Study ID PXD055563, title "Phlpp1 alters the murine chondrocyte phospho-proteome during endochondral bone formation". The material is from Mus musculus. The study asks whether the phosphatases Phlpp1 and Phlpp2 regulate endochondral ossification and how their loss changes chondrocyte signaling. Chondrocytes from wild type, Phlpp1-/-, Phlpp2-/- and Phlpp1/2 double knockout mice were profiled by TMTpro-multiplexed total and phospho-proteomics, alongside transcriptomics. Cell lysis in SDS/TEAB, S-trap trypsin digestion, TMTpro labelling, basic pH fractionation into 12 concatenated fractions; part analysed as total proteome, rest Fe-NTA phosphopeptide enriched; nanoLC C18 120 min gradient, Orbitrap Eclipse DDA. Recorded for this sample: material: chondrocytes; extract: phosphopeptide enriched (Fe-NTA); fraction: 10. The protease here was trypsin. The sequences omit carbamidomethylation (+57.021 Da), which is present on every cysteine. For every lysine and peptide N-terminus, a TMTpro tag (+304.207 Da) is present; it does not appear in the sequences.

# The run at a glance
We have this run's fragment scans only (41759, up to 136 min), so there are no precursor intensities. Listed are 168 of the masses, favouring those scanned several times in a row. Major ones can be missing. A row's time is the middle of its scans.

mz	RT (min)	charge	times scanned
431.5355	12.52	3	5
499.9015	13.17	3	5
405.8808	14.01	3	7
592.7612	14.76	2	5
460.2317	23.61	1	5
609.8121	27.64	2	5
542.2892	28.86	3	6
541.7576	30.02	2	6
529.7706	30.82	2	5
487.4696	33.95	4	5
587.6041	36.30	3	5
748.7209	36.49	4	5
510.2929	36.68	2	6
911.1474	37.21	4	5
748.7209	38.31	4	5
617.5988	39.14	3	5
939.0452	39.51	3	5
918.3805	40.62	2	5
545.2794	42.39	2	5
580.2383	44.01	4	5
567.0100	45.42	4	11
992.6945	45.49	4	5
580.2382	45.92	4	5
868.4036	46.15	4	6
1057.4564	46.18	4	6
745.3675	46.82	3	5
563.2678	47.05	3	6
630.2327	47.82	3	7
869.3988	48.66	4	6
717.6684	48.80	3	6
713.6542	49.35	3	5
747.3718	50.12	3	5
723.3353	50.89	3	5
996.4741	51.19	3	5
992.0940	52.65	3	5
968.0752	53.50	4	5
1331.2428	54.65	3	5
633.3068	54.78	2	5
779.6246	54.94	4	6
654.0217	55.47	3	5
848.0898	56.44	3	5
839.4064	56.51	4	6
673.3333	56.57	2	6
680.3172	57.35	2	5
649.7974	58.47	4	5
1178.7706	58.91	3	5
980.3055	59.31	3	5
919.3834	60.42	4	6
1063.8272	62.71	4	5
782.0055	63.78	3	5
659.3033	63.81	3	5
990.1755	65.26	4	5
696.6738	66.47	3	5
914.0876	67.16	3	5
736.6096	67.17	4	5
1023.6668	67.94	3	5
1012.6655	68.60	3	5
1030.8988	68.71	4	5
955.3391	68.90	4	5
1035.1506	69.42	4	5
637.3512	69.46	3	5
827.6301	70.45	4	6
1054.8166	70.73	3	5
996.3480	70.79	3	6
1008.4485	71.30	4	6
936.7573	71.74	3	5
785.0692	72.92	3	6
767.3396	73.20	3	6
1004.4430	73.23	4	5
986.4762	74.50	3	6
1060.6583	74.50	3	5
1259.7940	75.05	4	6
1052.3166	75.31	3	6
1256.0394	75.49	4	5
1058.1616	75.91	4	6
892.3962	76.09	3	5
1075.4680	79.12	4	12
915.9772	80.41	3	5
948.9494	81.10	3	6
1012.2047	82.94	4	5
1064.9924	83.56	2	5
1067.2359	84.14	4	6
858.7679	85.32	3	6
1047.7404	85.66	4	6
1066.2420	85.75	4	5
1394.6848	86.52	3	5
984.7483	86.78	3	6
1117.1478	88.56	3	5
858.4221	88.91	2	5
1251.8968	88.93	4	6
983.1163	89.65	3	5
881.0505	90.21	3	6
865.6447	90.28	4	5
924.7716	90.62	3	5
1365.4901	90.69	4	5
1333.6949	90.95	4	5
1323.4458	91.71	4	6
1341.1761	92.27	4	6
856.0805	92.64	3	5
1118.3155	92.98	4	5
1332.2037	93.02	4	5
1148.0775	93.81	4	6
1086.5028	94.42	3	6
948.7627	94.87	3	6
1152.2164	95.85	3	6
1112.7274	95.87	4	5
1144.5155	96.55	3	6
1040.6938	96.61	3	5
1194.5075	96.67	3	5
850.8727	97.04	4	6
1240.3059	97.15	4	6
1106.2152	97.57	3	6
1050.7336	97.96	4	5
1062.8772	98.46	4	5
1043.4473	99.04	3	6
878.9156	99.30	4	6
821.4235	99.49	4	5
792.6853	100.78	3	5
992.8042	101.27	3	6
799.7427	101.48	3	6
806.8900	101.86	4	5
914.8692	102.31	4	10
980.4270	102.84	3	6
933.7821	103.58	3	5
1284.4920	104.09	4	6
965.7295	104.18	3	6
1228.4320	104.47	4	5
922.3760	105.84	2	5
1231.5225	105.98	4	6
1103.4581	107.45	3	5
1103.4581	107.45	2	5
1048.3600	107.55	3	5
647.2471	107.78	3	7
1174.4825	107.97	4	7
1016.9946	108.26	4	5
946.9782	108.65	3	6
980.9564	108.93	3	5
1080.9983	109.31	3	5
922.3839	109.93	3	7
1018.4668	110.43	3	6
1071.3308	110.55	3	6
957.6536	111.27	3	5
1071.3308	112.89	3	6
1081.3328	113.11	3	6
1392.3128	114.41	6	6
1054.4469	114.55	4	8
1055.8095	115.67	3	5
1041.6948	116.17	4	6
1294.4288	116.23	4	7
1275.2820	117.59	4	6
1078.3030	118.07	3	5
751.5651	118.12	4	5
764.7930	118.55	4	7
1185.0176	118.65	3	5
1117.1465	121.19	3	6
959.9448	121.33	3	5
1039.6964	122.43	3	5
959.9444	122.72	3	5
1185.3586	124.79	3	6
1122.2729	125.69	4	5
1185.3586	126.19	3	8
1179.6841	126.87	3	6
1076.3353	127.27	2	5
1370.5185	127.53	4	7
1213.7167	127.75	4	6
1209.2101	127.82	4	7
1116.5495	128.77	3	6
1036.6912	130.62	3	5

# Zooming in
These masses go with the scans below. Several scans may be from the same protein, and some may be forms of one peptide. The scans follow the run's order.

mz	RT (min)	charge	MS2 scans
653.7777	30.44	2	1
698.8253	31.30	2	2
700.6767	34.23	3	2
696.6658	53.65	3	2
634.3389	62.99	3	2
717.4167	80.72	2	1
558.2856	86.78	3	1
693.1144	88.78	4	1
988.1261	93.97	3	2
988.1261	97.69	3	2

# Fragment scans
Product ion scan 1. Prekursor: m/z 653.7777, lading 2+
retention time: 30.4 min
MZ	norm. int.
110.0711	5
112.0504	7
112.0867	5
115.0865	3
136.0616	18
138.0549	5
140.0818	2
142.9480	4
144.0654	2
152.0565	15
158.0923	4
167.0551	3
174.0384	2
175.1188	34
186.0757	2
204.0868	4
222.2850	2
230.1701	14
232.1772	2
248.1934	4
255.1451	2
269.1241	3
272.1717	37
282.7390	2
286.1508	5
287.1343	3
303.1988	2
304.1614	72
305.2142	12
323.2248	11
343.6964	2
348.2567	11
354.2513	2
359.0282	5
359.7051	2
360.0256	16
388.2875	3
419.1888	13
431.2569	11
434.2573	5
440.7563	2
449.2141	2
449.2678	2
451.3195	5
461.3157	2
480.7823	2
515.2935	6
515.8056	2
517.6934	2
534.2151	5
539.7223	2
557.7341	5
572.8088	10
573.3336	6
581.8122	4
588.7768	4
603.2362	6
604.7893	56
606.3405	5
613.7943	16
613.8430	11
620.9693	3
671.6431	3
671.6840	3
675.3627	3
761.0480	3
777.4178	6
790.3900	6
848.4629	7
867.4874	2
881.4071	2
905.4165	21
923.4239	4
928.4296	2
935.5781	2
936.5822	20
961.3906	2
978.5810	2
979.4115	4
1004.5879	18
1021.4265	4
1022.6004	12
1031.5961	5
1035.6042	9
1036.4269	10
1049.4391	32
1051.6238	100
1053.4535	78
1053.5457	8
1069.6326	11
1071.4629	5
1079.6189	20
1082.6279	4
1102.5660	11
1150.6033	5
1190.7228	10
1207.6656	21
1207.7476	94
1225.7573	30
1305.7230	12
Top hit: no confident match

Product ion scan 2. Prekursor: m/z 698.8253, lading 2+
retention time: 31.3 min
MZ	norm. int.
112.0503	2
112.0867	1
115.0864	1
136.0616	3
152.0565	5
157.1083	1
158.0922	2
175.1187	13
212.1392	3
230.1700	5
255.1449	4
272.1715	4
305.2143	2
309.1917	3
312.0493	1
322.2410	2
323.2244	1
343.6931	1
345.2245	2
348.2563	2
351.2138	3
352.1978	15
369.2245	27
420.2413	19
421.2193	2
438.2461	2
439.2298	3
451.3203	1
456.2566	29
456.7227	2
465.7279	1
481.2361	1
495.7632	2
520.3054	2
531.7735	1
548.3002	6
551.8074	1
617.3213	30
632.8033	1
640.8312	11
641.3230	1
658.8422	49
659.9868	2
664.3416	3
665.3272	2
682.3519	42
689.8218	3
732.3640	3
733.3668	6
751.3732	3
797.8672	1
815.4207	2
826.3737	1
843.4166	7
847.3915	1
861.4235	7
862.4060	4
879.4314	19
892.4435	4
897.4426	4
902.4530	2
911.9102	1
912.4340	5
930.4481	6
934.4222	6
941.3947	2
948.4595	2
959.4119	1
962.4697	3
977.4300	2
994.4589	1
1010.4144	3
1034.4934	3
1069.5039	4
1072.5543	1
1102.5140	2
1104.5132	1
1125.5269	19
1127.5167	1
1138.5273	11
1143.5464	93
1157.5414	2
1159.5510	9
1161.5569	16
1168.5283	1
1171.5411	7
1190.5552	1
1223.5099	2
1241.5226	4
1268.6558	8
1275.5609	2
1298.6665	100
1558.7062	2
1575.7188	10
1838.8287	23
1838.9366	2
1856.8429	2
Top hit: DQS[+79.9663]PESPPR, 99%
Fragment ions: 682.3519 [y6]; 617.3213 [b3-H3PO4]; 456.2566 [y4]; 369.2245 [y3]; 879.4314 [y8-H3PO4]; 420.2413 [b1]; 352.1978 [y3-NH3]; 175.1187 [y1]; 843.4166 [b5-H3PO4]; 930.4481 [b6-H3PO4]; 548.3002 [b2]; 255.1449 [y2-NH3]; 272.1715 [y2]; 351.2138 [y3-H2O]; 751.3732 [y7-H3PO4]; 689.8218 [precursor-H2O^2+]; 439.2298 [y4-NH3]; 1010.4144 [b6-H2O]; 664.3416 [y6-H2O]; 941.3947 [b5]; 305.2143 [cleaved tag]; 665.3272 [y6-NH3]; 158.0922 [y1-NH3]; 438.2461 [y4-H2O]; 520.3054 [a2]; 112.0867 [immonium R-NH3]; 157.1083 [y1-H2O]

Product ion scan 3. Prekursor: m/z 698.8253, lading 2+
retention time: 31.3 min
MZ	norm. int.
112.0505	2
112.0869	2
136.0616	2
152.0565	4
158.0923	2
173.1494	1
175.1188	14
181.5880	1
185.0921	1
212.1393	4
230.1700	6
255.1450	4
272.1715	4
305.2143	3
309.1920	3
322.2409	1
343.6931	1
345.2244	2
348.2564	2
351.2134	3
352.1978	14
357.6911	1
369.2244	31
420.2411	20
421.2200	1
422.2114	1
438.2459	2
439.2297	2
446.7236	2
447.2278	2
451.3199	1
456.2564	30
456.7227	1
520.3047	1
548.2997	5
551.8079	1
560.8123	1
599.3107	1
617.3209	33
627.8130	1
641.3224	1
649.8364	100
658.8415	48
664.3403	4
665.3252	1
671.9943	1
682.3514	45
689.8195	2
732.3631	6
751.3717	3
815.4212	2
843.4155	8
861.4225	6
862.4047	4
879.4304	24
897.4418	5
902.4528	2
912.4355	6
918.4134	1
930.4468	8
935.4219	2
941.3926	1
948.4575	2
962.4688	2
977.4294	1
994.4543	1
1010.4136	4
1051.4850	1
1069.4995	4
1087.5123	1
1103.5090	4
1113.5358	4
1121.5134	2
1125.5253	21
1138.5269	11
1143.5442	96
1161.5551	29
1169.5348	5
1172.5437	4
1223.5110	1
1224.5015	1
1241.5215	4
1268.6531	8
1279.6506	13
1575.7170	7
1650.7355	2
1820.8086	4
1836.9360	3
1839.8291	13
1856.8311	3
Same precursor as scan 2 and at about the same time. The peaks in common include scan 2's b1, b2, b5, y1, y2, y3, y4 and y6.
Top hit: DQS[+79.9663]PESPPR, 99%
Fragment ions: 649.8364 [precursor-H3PO4^2+]; 682.3514 [y6]; 617.3209 [b3-H3PO4]; 369.2244 [y3]; 456.2564 [y4]; 879.4304 [y8-H3PO4]; 420.2411 [b1]; 352.1978 [y3-NH3]; 175.1188 [y1]; 843.4155 [b5-H3PO4]; 930.4468 [b6-H3PO4]; 548.2997 [b2]; 255.1450 [y2-NH3]; 1010.4136 [b6-H2O]; 272.1715 [y2]; 664.3403 [y6-H2O]; 751.3717 [y7-H3PO4]; 351.2134 [y3-H2O]; 305.2143 [cleaved tag]; 689.8195 [precursor-H2O^2+]; 438.2459 [y4-H2O]; 112.0869 [immonium R-NH3]; 439.2297 [y4-NH3]; 158.0923 [y1-NH3]; 520.3047 [a2]; 665.3252 [y6-NH3]; 941.3926 [b5]; 185.0921 [internal-SP]

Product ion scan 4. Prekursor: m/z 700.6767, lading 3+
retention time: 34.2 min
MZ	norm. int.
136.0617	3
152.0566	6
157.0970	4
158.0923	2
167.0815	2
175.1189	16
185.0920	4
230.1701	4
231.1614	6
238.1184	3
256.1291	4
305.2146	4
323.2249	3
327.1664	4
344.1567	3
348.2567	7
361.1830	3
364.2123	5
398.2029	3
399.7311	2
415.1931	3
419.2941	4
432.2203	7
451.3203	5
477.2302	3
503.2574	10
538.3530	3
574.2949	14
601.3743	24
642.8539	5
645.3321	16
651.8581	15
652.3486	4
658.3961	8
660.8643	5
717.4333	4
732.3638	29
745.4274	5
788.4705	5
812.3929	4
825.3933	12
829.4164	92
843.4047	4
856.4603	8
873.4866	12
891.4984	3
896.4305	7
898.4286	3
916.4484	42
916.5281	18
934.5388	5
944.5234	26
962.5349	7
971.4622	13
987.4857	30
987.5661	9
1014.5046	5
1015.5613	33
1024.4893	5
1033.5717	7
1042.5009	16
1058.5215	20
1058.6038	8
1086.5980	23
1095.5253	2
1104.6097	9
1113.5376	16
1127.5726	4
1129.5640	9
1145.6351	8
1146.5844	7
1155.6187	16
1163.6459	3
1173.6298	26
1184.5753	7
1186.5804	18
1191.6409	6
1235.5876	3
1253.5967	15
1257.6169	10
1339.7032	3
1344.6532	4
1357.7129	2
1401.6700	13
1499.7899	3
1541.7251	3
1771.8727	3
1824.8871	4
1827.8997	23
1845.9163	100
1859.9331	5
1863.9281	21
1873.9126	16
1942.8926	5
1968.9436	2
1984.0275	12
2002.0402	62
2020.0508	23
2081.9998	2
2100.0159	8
Top hit: RAS[+79.9663]GSAGAAASPSAAAAGER, 99%
Fragment ions: 829.4164 [y9]; 916.4484 [y10]; 1015.5613 [b9-H3PO4]; 987.4857 [y11]; 732.3638 [y8]; 944.5234 [b8-H3PO4]; 1173.6298 [b11-H3PO4]; 601.3743 [b3-H3PO4]; 1086.5980 [b10-H3PO4]; 1058.5215 [y12]; 1186.5804 [y14]; 1042.5009 [b8]; 1113.5376 [b9]; 175.1189 [y1]; 645.3321 [y7]; 1253.5967 [b11-H2O]; 574.2949 [y6]; 971.4622 [b7]; 1401.6700 [y17]; 825.3933 [b5-H2O]; 873.4866 [b7-H3PO4]; 503.2574 [y5]; 1257.6169 [y15]; 1129.5640 [y13]; 658.3961 [b4-H3PO4]; 2100.0159 [precursor]; 1184.5753 [b10]; 896.4305 [b6-H2O]; 432.2203 [y4]; 231.1614 [b1^2+]; 1014.5046 [a8]; 745.4274 [b5-H3PO4]; 1024.4893 [b8-H2O]; 812.3929 [y9-NH3]; 256.1291 [internal-ASP]; 185.0920 [internal-SP]; 843.4047 [b5]; 305.2146 [cleaved tag]; 1344.6532 [y16]; 327.1664 [internal-AASP]; 157.0970 [internal-SP-CO]; 238.1184 [internal-ASP-H2O]; 415.1931 [y4-NH3]; 477.2302 [b7-H2O^2+]; 361.1830 [y3]; 398.2029 [internal-PSAAA]; 344.1567 [y3-NH3]; 1499.7899 [b15-H3PO4]; 1541.7251 [y19-H3PO4]; 167.0815 [internal-SP-H2O]; 1357.7129 [b13-H3PO4]; 1095.5253 [b9-H2O]; 158.0923 [y1-NH3]

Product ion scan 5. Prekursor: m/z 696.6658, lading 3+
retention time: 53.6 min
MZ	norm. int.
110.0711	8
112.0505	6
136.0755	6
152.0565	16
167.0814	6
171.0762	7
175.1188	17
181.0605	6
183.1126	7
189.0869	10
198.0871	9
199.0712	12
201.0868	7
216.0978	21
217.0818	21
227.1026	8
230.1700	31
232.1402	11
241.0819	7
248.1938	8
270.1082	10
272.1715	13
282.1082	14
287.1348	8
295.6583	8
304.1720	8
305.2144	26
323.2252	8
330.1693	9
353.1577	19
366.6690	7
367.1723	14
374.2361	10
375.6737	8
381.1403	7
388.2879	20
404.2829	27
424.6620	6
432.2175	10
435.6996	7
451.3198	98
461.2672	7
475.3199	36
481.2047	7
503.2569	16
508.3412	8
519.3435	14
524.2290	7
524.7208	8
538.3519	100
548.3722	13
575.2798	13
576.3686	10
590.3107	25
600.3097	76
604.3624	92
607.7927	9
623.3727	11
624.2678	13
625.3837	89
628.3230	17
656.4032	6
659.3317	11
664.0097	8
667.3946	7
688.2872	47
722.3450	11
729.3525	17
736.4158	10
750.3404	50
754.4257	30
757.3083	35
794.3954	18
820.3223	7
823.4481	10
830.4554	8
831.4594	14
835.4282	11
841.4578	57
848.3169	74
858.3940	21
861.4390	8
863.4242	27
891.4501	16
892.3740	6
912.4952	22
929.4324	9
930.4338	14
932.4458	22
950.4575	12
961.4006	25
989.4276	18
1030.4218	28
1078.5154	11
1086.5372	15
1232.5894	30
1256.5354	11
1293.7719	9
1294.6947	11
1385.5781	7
Top hit: S[+79.9663]SECLSQASESSK, 85%; else SS[+79.9663]ECLSQASESSK, 15%
Fragment ions (top candidate): 538.3519 [y2]; 451.3198 [y1]; 625.3837 [y3]; 848.3169 [b4]; 841.4578 [y5]; 750.3404 [b4-H3PO4]; 688.2872 [b3]; 754.4257 [y4]; 1030.4218 [b6-H2O]; 863.4242 [b5-H3PO4]; 305.2144 [cleaved tag]; 590.3107 [b3-H3PO4]; 961.4006 [b5]; 912.4952 [y6]; 950.4575 [b6-H3PO4]; 1078.5154 [b7-H3PO4]; 823.4481 [y5-H2O]; 736.4158 [y4-H2O]; 664.0097 [precursor-H3PO4^3+]; 287.1348 [internal-SQA]; 820.3223 [a4]; 461.2672 [b2-H3PO4]

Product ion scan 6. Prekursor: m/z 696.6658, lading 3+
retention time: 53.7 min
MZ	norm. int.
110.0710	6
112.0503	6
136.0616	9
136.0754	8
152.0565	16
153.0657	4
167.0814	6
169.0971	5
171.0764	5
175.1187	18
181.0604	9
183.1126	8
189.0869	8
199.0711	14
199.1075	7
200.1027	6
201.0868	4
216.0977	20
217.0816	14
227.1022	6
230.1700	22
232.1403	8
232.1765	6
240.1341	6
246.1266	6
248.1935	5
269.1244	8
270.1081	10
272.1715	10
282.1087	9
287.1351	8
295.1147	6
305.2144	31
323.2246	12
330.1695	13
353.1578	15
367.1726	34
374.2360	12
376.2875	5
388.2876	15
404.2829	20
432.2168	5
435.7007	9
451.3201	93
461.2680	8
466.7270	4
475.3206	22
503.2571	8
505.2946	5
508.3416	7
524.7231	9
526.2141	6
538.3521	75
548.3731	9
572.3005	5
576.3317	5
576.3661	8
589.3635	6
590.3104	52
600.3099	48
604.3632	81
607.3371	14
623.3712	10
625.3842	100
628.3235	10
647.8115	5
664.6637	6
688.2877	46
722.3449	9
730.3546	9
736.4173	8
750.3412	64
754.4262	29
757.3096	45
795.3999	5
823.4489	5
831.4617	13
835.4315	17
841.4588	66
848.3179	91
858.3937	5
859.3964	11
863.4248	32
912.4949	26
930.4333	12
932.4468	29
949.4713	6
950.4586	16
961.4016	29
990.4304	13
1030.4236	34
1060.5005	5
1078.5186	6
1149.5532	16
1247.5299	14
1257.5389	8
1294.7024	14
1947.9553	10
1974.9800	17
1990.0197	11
Same precursor as scan 5 and at about the same time. Shared peaks include that scan's b4, b5, y1, y2, y3, y4, y5 and y6.
Top hit: S[+79.9663]SECLSQASESSK, 75%; else SS[+79.9663]ECLSQASESSK, 25%
Fragment ions (top candidate): 625.3842 [y3]; 451.3201 [y1]; 848.3179 [b4]; 538.3521 [y2]; 841.4588 [y5]; 750.3412 [b4-H3PO4]; 590.3104 [b3-H3PO4]; 688.2877 [b3]; 1030.4236 [b6-H2O]; 863.4248 [b5-H3PO4]; 305.2144 [cleaved tag]; 754.4262 [y4]; 961.4016 [b5]; 912.4949 [y6]; 216.0977 [internal-SQ]; 950.4586 [b6-H3PO4]; 1149.5532 [b8-H3PO4]; 199.0711 [internal-SE-H2O]; 1247.5299 [b8]; 217.0816 [internal-SE]; 269.1244 [internal-SQA-H2O]; 189.0869 [internal-SE-CO]; 461.2680 [b2-H3PO4]; 287.1351 [internal-SQA]; 736.4173 [y4-H2O]; 200.1027 [internal-QA]; 1078.5186 [b7-H3PO4]; 823.4489 [y5-H2O]

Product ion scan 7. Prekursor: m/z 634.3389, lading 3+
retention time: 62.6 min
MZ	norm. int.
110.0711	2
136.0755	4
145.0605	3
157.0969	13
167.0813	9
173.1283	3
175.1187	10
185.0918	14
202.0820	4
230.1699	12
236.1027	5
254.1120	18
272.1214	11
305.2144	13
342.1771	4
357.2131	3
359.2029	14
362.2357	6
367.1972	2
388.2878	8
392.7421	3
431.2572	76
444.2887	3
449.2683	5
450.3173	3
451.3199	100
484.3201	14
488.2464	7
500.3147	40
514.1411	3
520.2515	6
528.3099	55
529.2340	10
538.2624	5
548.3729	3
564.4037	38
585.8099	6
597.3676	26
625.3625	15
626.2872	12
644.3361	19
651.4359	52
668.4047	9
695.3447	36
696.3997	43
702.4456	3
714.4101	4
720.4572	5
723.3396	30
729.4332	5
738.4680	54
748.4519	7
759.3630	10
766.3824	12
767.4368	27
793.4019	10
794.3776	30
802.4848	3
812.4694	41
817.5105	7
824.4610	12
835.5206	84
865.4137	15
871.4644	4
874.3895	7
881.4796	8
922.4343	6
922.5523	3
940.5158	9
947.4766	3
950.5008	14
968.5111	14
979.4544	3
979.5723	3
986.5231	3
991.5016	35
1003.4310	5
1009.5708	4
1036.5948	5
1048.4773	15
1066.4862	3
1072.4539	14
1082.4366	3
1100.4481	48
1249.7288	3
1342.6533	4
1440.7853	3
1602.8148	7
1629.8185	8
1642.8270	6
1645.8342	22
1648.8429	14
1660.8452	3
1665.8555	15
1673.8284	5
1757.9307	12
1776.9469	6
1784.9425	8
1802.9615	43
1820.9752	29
Top hit: GS[+79.9663]PPAAGGSPSSLK, 99%
Fragment ions: 451.3199 [y1]; 835.5206 [y5]; 431.2572 [b2-H3PO4]; 528.3099 [b3-H3PO4]; 738.4680 [y4]; 651.4359 [y3]; 696.3997 [b5-H3PO4]; 564.4037 [y2]; 695.3447 [a4]; 794.3776 [b5]; 723.3396 [b4]; 767.4368 [b6-H3PO4]; 254.1120 [internal-SPS-H2O]; 865.4137 [b6]; 1048.4773 [b9-H2O]; 625.3625 [b4-H3PO4]; 968.5111 [b9-H3PO4]; 185.0918 [internal-SP]; 157.0969 [internal-SP-CO]; 305.2144 [cleaved tag]; 766.3824 [a5]; 824.4610 [b7-H3PO4]; 626.2872 [b3]; 272.1214 [internal-SPS]; 529.2340 [b2]; 167.0813 [internal-SP-H2O]; 881.4796 [b8-H3PO4]; 817.5105 [y5-H2O]; 362.2357 [b1]; 922.4343 [b7]; 1036.5948 [y8]; 720.4572 [y4-H2O]; 202.0820 [internal-GGS]; 979.4544 [b8]; 1066.4862 [b9]; 922.5523 [y6]; 145.0605 [internal-GS]; 979.5723 [y7]

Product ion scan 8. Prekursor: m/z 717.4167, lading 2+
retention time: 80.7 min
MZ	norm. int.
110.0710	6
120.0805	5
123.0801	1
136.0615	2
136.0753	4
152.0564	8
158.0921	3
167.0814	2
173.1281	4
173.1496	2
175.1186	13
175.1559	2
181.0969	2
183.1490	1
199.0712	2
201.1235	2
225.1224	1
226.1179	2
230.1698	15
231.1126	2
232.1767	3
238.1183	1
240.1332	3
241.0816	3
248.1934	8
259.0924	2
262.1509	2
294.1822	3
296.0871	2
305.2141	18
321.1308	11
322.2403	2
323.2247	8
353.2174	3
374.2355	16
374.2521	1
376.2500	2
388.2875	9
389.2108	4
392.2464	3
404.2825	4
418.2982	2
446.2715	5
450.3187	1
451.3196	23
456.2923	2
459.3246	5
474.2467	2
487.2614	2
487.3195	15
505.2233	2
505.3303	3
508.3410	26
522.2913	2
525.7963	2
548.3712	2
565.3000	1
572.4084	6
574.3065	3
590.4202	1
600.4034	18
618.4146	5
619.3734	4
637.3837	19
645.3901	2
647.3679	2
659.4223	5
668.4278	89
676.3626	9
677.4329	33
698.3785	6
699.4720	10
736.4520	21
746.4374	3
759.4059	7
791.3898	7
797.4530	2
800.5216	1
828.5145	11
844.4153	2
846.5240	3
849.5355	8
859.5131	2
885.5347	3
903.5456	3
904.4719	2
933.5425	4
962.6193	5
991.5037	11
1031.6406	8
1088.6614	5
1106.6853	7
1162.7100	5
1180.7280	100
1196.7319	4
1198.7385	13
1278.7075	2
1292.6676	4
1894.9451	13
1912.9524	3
Top hit: S[+79.9663]LIVEGK, 50%; else S[+79.9663]ILVEGK, 50%
Fragment ions (top candidate): 668.4278 [precursor-H3PO4^2+]; 508.3410 [y2]; 451.3196 [y1]; 736.4520 [y4]; 637.3837 [y3]; 305.2141 [cleaved tag]; 600.4034 [b3-H3PO4]; 487.3195 [b2-H3PO4]; 828.5145 [b5-H3PO4]; 699.4720 [b4-H3PO4]; 849.5355 [y5]; 698.3785 [b3]; 962.6193 [y6]; 619.3734 [y3-H2O]; 885.5347 [b6-H3PO4]; 797.4530 [b4]

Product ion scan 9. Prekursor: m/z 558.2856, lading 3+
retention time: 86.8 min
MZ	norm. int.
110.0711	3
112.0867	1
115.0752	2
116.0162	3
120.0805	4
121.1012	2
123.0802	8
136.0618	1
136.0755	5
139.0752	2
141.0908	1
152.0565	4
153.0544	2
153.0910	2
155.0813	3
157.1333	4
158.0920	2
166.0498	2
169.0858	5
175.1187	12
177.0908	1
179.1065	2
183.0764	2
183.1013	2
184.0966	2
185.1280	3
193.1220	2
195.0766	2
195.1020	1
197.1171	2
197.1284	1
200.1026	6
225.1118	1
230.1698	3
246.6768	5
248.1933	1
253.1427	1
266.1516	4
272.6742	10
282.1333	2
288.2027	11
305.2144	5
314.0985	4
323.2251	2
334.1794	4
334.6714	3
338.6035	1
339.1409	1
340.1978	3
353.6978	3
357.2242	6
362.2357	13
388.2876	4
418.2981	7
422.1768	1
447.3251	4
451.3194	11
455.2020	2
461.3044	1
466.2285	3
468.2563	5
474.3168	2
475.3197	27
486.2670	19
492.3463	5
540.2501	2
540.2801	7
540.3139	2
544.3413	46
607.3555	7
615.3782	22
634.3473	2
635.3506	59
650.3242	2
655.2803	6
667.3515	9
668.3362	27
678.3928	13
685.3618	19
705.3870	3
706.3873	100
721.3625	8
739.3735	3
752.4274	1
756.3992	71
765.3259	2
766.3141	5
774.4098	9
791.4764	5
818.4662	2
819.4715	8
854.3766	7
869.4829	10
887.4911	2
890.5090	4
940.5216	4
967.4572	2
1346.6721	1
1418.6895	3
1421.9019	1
Top hit: GLCAIAQAES[+79.9663]LR, 99%
Fragment ions: 706.3873 [b4]; 756.3992 [y7-H3PO4]; 635.3506 [b3]; 475.3197 [b2]; 486.2670 [y4-H3PO4]; 685.3618 [y6-H3PO4]; 362.2357 [b1]; 678.3928 [a4]; 175.1187 [y1]; 288.2027 [y2]; 869.4829 [y8-H3PO4]; 819.4715 [b5]; 854.3766 [y7]; 607.3555 [a3]; 357.2242 [y3-H3PO4]; 655.2803 [y5]; 200.1026 [internal-AQ]; 305.2144 [cleaved tag]; 766.3141 [y6-NH3]; 791.4764 [a5]; 447.3251 [a2]; 890.5090 [b6]; 940.5216 [y9-H3PO4]; 157.1333 [internal-AI-CO]; 185.1280 [internal-AI]; 967.4572 [y8]; 455.2020 [y3]; 765.3259 [y6-H2O]; 158.0920 [y1-NH3]; 112.0867 [immonium R-NH3]

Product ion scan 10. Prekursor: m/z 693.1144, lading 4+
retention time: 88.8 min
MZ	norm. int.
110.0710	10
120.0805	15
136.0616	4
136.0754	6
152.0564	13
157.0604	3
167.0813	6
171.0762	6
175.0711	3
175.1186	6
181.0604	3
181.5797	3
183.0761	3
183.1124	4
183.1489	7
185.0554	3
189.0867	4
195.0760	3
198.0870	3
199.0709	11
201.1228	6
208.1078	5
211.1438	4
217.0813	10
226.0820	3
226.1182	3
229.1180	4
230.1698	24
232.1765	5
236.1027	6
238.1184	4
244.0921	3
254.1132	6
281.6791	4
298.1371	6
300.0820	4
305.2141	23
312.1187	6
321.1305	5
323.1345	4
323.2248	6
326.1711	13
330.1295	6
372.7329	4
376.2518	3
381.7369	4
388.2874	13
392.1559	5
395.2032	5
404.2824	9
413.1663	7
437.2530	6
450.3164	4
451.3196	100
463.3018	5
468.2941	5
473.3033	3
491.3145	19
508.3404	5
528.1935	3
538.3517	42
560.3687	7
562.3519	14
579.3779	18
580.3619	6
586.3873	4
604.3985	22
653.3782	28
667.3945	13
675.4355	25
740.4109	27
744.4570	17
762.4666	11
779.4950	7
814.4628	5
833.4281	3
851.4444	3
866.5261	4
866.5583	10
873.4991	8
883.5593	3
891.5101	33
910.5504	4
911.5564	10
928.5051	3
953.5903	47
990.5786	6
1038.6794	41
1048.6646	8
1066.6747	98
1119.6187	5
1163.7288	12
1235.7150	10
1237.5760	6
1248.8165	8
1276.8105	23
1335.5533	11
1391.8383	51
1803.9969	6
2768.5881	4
Top hit: KESLPLDLSDDQS[+79.9663]N[+0.9840]SK, 80%; else something unlisted, 20%
Fragment ions: 451.3196 [y1]; 1066.6747 [b4]; 1391.8383 [b7]; 953.5903 [b3]; 538.3517 [y2]; 1038.6794 [a4]; 653.3782 [y3]; 305.2141 [cleaved tag]; 1276.8105 [b6]; 744.4570 [b8-NH3^2+]; 326.1711 [internal-PLD]; 1163.7288 [b5]; 866.5583 [b2]; 1248.8165 [a6]; 1048.6646 [b4-H2O]; 1803.9969 [b11-H2O]; 468.2941 [b3-H2O^2+]

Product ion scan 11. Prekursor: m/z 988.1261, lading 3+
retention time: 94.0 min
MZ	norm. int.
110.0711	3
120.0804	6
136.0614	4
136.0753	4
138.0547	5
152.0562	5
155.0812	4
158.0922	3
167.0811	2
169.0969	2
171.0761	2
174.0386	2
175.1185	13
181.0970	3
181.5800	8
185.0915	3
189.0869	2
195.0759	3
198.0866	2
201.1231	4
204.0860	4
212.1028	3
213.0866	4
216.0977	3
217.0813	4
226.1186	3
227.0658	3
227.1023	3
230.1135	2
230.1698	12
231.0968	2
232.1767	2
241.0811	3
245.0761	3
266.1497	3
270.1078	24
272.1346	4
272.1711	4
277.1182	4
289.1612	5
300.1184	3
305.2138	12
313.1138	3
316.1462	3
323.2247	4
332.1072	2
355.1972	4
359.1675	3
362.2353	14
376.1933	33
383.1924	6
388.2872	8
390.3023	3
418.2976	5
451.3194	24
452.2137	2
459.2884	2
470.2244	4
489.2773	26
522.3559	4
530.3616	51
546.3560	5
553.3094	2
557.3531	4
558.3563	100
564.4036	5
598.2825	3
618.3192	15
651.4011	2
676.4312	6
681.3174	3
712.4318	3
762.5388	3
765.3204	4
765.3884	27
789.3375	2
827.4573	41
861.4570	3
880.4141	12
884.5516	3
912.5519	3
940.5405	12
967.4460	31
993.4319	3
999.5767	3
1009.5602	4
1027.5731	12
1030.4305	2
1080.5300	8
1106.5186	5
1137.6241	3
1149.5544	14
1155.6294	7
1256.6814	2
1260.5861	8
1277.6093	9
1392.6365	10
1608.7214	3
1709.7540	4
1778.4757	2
Top hit: GPVPGDLSQTSEDQS[+79.9663]LSDFEISNR, 99%
Fragment ions: 558.3563 [b3]; 530.3616 [a3]; 827.4573 [b6]; 376.1933 [y3]; 967.4460 [y8]; 765.3884 [y6]; 489.2773 [y4]; 270.1078 [internal-PGD]; 618.3192 [y5]; 362.2353 [b1]; 1149.5544 [y10-H3PO4]; 175.1185 [y1]; 940.5405 [b7]; 1027.5731 [b8]; 305.2138 [cleaved tag]; 880.4141 [y7]; 1392.6365 [y12-H3PO4]; 1277.6093 [y11-H3PO4]; 1080.5300 [y9]; 1155.6294 [b9]; 120.0804 [immonium F]; 383.1924 [internal-PGDL]; 289.1612 [y2]; 217.0813 [internal-SE]; 201.1231 [internal-LS]; 1709.7540 [y15-H3PO4]; 1009.5602 [b8-H2O]; 470.2244 [internal-PGDLS]; 155.0812 [internal-PG]; 272.1346 [y2-NH3]; 277.1182 [internal-FE]; 216.0977 [internal-SQ]; 212.1028 [internal-QT-H2O]; 912.5519 [a7]; 245.0761 [internal-ED]; 227.0658 [internal-ED-H2O]; 1137.6241 [b9-H2O]; 1608.7214 [y14-H3PO4]; 999.5767 [a8]; 359.1675 [y3-NH3]; 158.0922 [y1-NH3]; 598.2825 [internal-PGDLSQ]; 712.4318 [b5]; 1256.6814 [b10]; 230.1135 [internal-QT]; 171.0761 [internal-TS-H2O]; 459.2884 [b2]; 332.1072 [internal-SED]; 198.0866 [internal-SQ-H2O]; 189.0869 [internal-TS]

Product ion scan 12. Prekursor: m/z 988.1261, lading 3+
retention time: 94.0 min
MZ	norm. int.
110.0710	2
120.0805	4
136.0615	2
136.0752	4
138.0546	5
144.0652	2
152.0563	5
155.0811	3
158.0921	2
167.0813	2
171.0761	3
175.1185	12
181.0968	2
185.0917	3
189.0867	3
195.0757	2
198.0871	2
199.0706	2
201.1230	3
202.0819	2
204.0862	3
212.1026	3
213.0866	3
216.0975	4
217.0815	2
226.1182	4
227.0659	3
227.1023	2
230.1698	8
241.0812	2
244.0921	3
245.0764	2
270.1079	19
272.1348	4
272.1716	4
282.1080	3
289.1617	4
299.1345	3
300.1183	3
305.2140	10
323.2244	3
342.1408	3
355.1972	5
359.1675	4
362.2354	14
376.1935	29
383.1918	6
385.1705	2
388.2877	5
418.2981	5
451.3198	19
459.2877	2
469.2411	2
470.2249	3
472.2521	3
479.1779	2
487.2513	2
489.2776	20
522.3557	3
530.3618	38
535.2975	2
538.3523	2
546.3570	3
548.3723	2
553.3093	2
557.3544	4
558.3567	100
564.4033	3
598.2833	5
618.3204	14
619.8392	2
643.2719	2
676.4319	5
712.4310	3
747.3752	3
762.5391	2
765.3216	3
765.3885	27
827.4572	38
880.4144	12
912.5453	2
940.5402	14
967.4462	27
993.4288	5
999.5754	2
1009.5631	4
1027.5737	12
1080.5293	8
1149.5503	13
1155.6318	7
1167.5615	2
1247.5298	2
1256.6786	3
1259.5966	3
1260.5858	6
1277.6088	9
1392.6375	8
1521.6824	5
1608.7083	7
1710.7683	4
Same precursor as scan 11 and at about the same time. Recurring here: that scan's y2, y3, y4, y5, y6, y7, y8 and y9.
Top hit: GPVPGDLSQTSEDQS[+79.9663]LSDFEISNR, 98%
Fragment ions: 558.3567 [b3]; 827.4572 [b6]; 530.3618 [a3]; 376.1935 [y3]; 967.4462 [y8]; 765.3885 [y6]; 489.2776 [y4]; 270.1079 [internal-PGD]; 940.5402 [b7]; 362.2354 [b1]; 618.3204 [y5]; 1149.5503 [y10-H3PO4]; 175.1185 [y1]; 1027.5737 [b8]; 880.4144 [y7]; 305.2140 [cleaved tag]; 1277.6088 [y11-H3PO4]; 1392.6375 [y12-H3PO4]; 1080.5293 [y9]; 1155.6318 [b9]; 1608.7083 [y14-H3PO4]; 383.1918 [internal-PGDL]; 1521.6824 [y13-H3PO4]; 598.2833 [internal-PGDLSQ]; 289.1617 [y2]; 1009.5631 [b8-H2O]; 272.1348 [y2-NH3]; 359.1675 [y3-NH3]; 216.0975 [internal-SQ]; 120.0805 [immonium F]; 201.1230 [internal-LS]; 747.3752 [y6-H2O]; 712.4310 [b5]; 244.0921 [internal-DQ]; 227.0659 [internal-ED-H2O]; 470.2249 [internal-PGDLS]; 171.0761 [internal-TS-H2O]; 189.0867 [internal-TS]; 155.0811 [internal-PG]; 1256.6786 [b10]; 472.2521 [y4-NH3]; 479.1779 [internal-SDFE]; 459.2877 [b2]; 1247.5298 [y10]; 199.0706 [internal-SE-H2O]; 202.0819 [internal-SN]; 912.5453 [a7]; 245.0764 [internal-ED]; 158.0921 [y1-NH3]; 198.0871 [internal-SQ-H2O]; 217.0815 [internal-SE]; 999.5754 [a8]

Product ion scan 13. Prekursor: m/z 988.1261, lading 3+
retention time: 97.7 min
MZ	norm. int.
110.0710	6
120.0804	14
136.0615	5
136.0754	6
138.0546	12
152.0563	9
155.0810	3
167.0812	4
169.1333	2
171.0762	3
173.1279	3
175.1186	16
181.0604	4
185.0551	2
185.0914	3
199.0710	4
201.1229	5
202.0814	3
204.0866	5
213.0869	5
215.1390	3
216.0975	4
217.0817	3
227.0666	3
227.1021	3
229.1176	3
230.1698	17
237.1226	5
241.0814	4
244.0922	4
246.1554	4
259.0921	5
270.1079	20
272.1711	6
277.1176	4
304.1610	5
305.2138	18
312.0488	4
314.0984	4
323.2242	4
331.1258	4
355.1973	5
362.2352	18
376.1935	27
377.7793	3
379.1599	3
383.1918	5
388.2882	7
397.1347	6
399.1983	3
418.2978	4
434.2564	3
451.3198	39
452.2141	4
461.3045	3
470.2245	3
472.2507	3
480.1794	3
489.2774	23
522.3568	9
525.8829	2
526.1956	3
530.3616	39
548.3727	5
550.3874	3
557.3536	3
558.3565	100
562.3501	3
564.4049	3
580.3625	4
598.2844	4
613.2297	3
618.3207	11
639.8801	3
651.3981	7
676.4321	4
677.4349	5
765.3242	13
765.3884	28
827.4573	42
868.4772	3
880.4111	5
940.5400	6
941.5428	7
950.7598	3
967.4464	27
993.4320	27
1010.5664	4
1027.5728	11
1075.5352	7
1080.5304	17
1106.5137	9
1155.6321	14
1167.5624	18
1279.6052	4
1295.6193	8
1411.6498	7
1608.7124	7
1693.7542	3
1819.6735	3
Same precursor as scan 11, but 4 min later. A modification may sit on another residue here, which would move the fragments between the two sites. Shared peaks include scan 11's y1, y3, y4, y5, y6, y7, y8 and y9.
Top hit: GPVPGDLSQTS[+79.9663]EDQSLSDFEISNR, 90%; else GPVPGDLSQT[+79.9663]SEDQSLSDFEISNR, 10%
Fragment ions (top candidate): 558.3565 [b3]; 827.4573 [b6]; 530.3616 [a3]; 765.3884 [y6]; 967.4464 [y8]; 376.1935 [y3]; 489.2774 [y4]; 270.1079 [internal-PGD]; 1167.5624 [y10]; 305.2138 [cleaved tag]; 362.2352 [b1]; 1080.5304 [y9]; 175.1186 [y1]; 1155.6321 [b9]; 120.0804 [immonium F]; 618.3207 [y5]; 1027.5728 [b8]; 1295.6193 [y11]; 1608.7124 [y14-H3PO4]; 941.5428 [b7 iso1]; 940.5400 [b7]; 880.4111 [y7]; 383.1918 [internal-PGDL]; 201.1229 [internal-LS]; 216.0975 [internal-SQ]; 598.2844 [internal-PGDLSQ]; 277.1176 [internal-FE]; 244.0922 [internal-DQ]; 331.1258 [internal-DQS]; 229.1176 [internal-DL]; 155.0810 [internal-PG]; 470.2245 [internal-PGDLS]; 173.1279 [internal-LS-CO]; 472.2507 [y4-NH3]; 202.0814 [internal-SN]

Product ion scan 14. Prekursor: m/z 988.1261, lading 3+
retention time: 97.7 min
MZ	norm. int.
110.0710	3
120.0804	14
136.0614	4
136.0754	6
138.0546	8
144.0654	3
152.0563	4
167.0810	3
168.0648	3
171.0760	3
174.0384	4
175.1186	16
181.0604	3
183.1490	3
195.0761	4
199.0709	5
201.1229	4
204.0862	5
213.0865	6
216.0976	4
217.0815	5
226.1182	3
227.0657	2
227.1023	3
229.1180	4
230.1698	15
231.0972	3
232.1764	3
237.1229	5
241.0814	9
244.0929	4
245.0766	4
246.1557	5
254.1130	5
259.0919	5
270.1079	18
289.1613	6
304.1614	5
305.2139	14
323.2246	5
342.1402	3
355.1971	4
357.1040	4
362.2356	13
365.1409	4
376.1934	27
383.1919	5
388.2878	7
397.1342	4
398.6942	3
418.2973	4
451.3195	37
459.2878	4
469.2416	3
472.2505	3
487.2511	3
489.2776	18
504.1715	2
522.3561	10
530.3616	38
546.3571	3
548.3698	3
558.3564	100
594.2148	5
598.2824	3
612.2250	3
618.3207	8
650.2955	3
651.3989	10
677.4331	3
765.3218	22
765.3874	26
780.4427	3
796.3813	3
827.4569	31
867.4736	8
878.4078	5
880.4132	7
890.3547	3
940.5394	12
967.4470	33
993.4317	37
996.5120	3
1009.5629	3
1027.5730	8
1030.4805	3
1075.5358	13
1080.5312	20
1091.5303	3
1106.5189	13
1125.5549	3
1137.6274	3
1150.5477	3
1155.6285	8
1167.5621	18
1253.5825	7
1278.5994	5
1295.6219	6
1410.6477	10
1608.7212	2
The same precursor as scan 11, but 4 min later. A modification may sit on another residue here, which would move the fragments between the two sites. Shared peaks include scan 11's y2, y3, y4, y5, y6, y7, y8 and y9.
Top hit: GPVPGDLSQTS[+79.9663]EDQSLSDFEISNR, 75%; else GPVPGDLSQT[+79.9663]SEDQSLSDFEISNR, 25%
Fragment ions (top candidate): 558.3564 [b3]; 530.3616 [a3]; 967.4470 [y8]; 827.4569 [b6]; 376.1934 [y3]; 765.3874 [y6]; 1080.5312 [y9]; 1167.5621 [y10]; 489.2776 [y4]; 270.1079 [internal-PGD]; 175.1186 [y1]; 120.0804 [immonium F]; 305.2139 [cleaved tag]; 362.2356 [b1]; 940.5394 [b7]; 1410.6477 [y12]; 1027.5730 [b8]; 1155.6285 [b9]; 618.3207 [y5]; 880.4132 [y7]; 1295.6219 [y11]; 289.1613 [y2]; 1278.5994 [y11-NH3]; 217.0815 [internal-ED-CO]; 383.1919 [internal-PGDL]; 229.1180 [internal-DL]; 245.0766 [internal-ED]; 216.0976 [internal-SQ]; 201.1229 [internal-LS]; 459.2878 [b2]; 244.0929 [internal-DQ]; 472.2505 [y4-NH3]; 598.2824 [internal-PGDLSQ]; 1009.5629 [b8-H2O]; 1137.6274 [b9-H2O]; 1608.7212 [y14-H3PO4]; 227.0657 [internal-ED-H2O]

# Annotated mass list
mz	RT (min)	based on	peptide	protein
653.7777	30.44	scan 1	unlabelled	-
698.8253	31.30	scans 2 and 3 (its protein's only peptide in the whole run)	DQS[+79.9663]PESPPR	Gnas (rests on one peptide)
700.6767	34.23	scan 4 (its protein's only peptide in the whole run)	RAS[+79.9663]GSAGAAASPSAAAAGER	Stim2 (rests on one peptide)
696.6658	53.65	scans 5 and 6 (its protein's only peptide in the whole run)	S[+79.9663]SECLSQASESSK (site uncertain)	Shroom4 (rests on one peptide)
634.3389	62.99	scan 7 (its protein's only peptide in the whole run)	GS[+79.9663]PPAAGGSPSSLK	Klf3 (rests on one peptide)
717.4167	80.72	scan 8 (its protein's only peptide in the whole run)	S[+79.9663]LIVEGK (I or L uncertain)	Dek (or a close relative) (rests on one peptide)
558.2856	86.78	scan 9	GLCAIAQAES[+79.9663]LR	Rps3
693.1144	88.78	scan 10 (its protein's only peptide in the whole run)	KESLPLDLSDDQS[+79.9663]N[+0.9840]SK (uncertain)	Nvl, if the peptide is right (rests on one peptide)
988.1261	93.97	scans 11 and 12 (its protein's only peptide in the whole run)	GPVPGDLSQTSEDQS[+79.9663]LSDFEISNR	Snx29 (rests on one peptide)
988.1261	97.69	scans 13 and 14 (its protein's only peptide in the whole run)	GPVPGDLSQTS[+79.9663]EDQSLSDFEISNR (site uncertain)	Snx29 (rests on one peptide)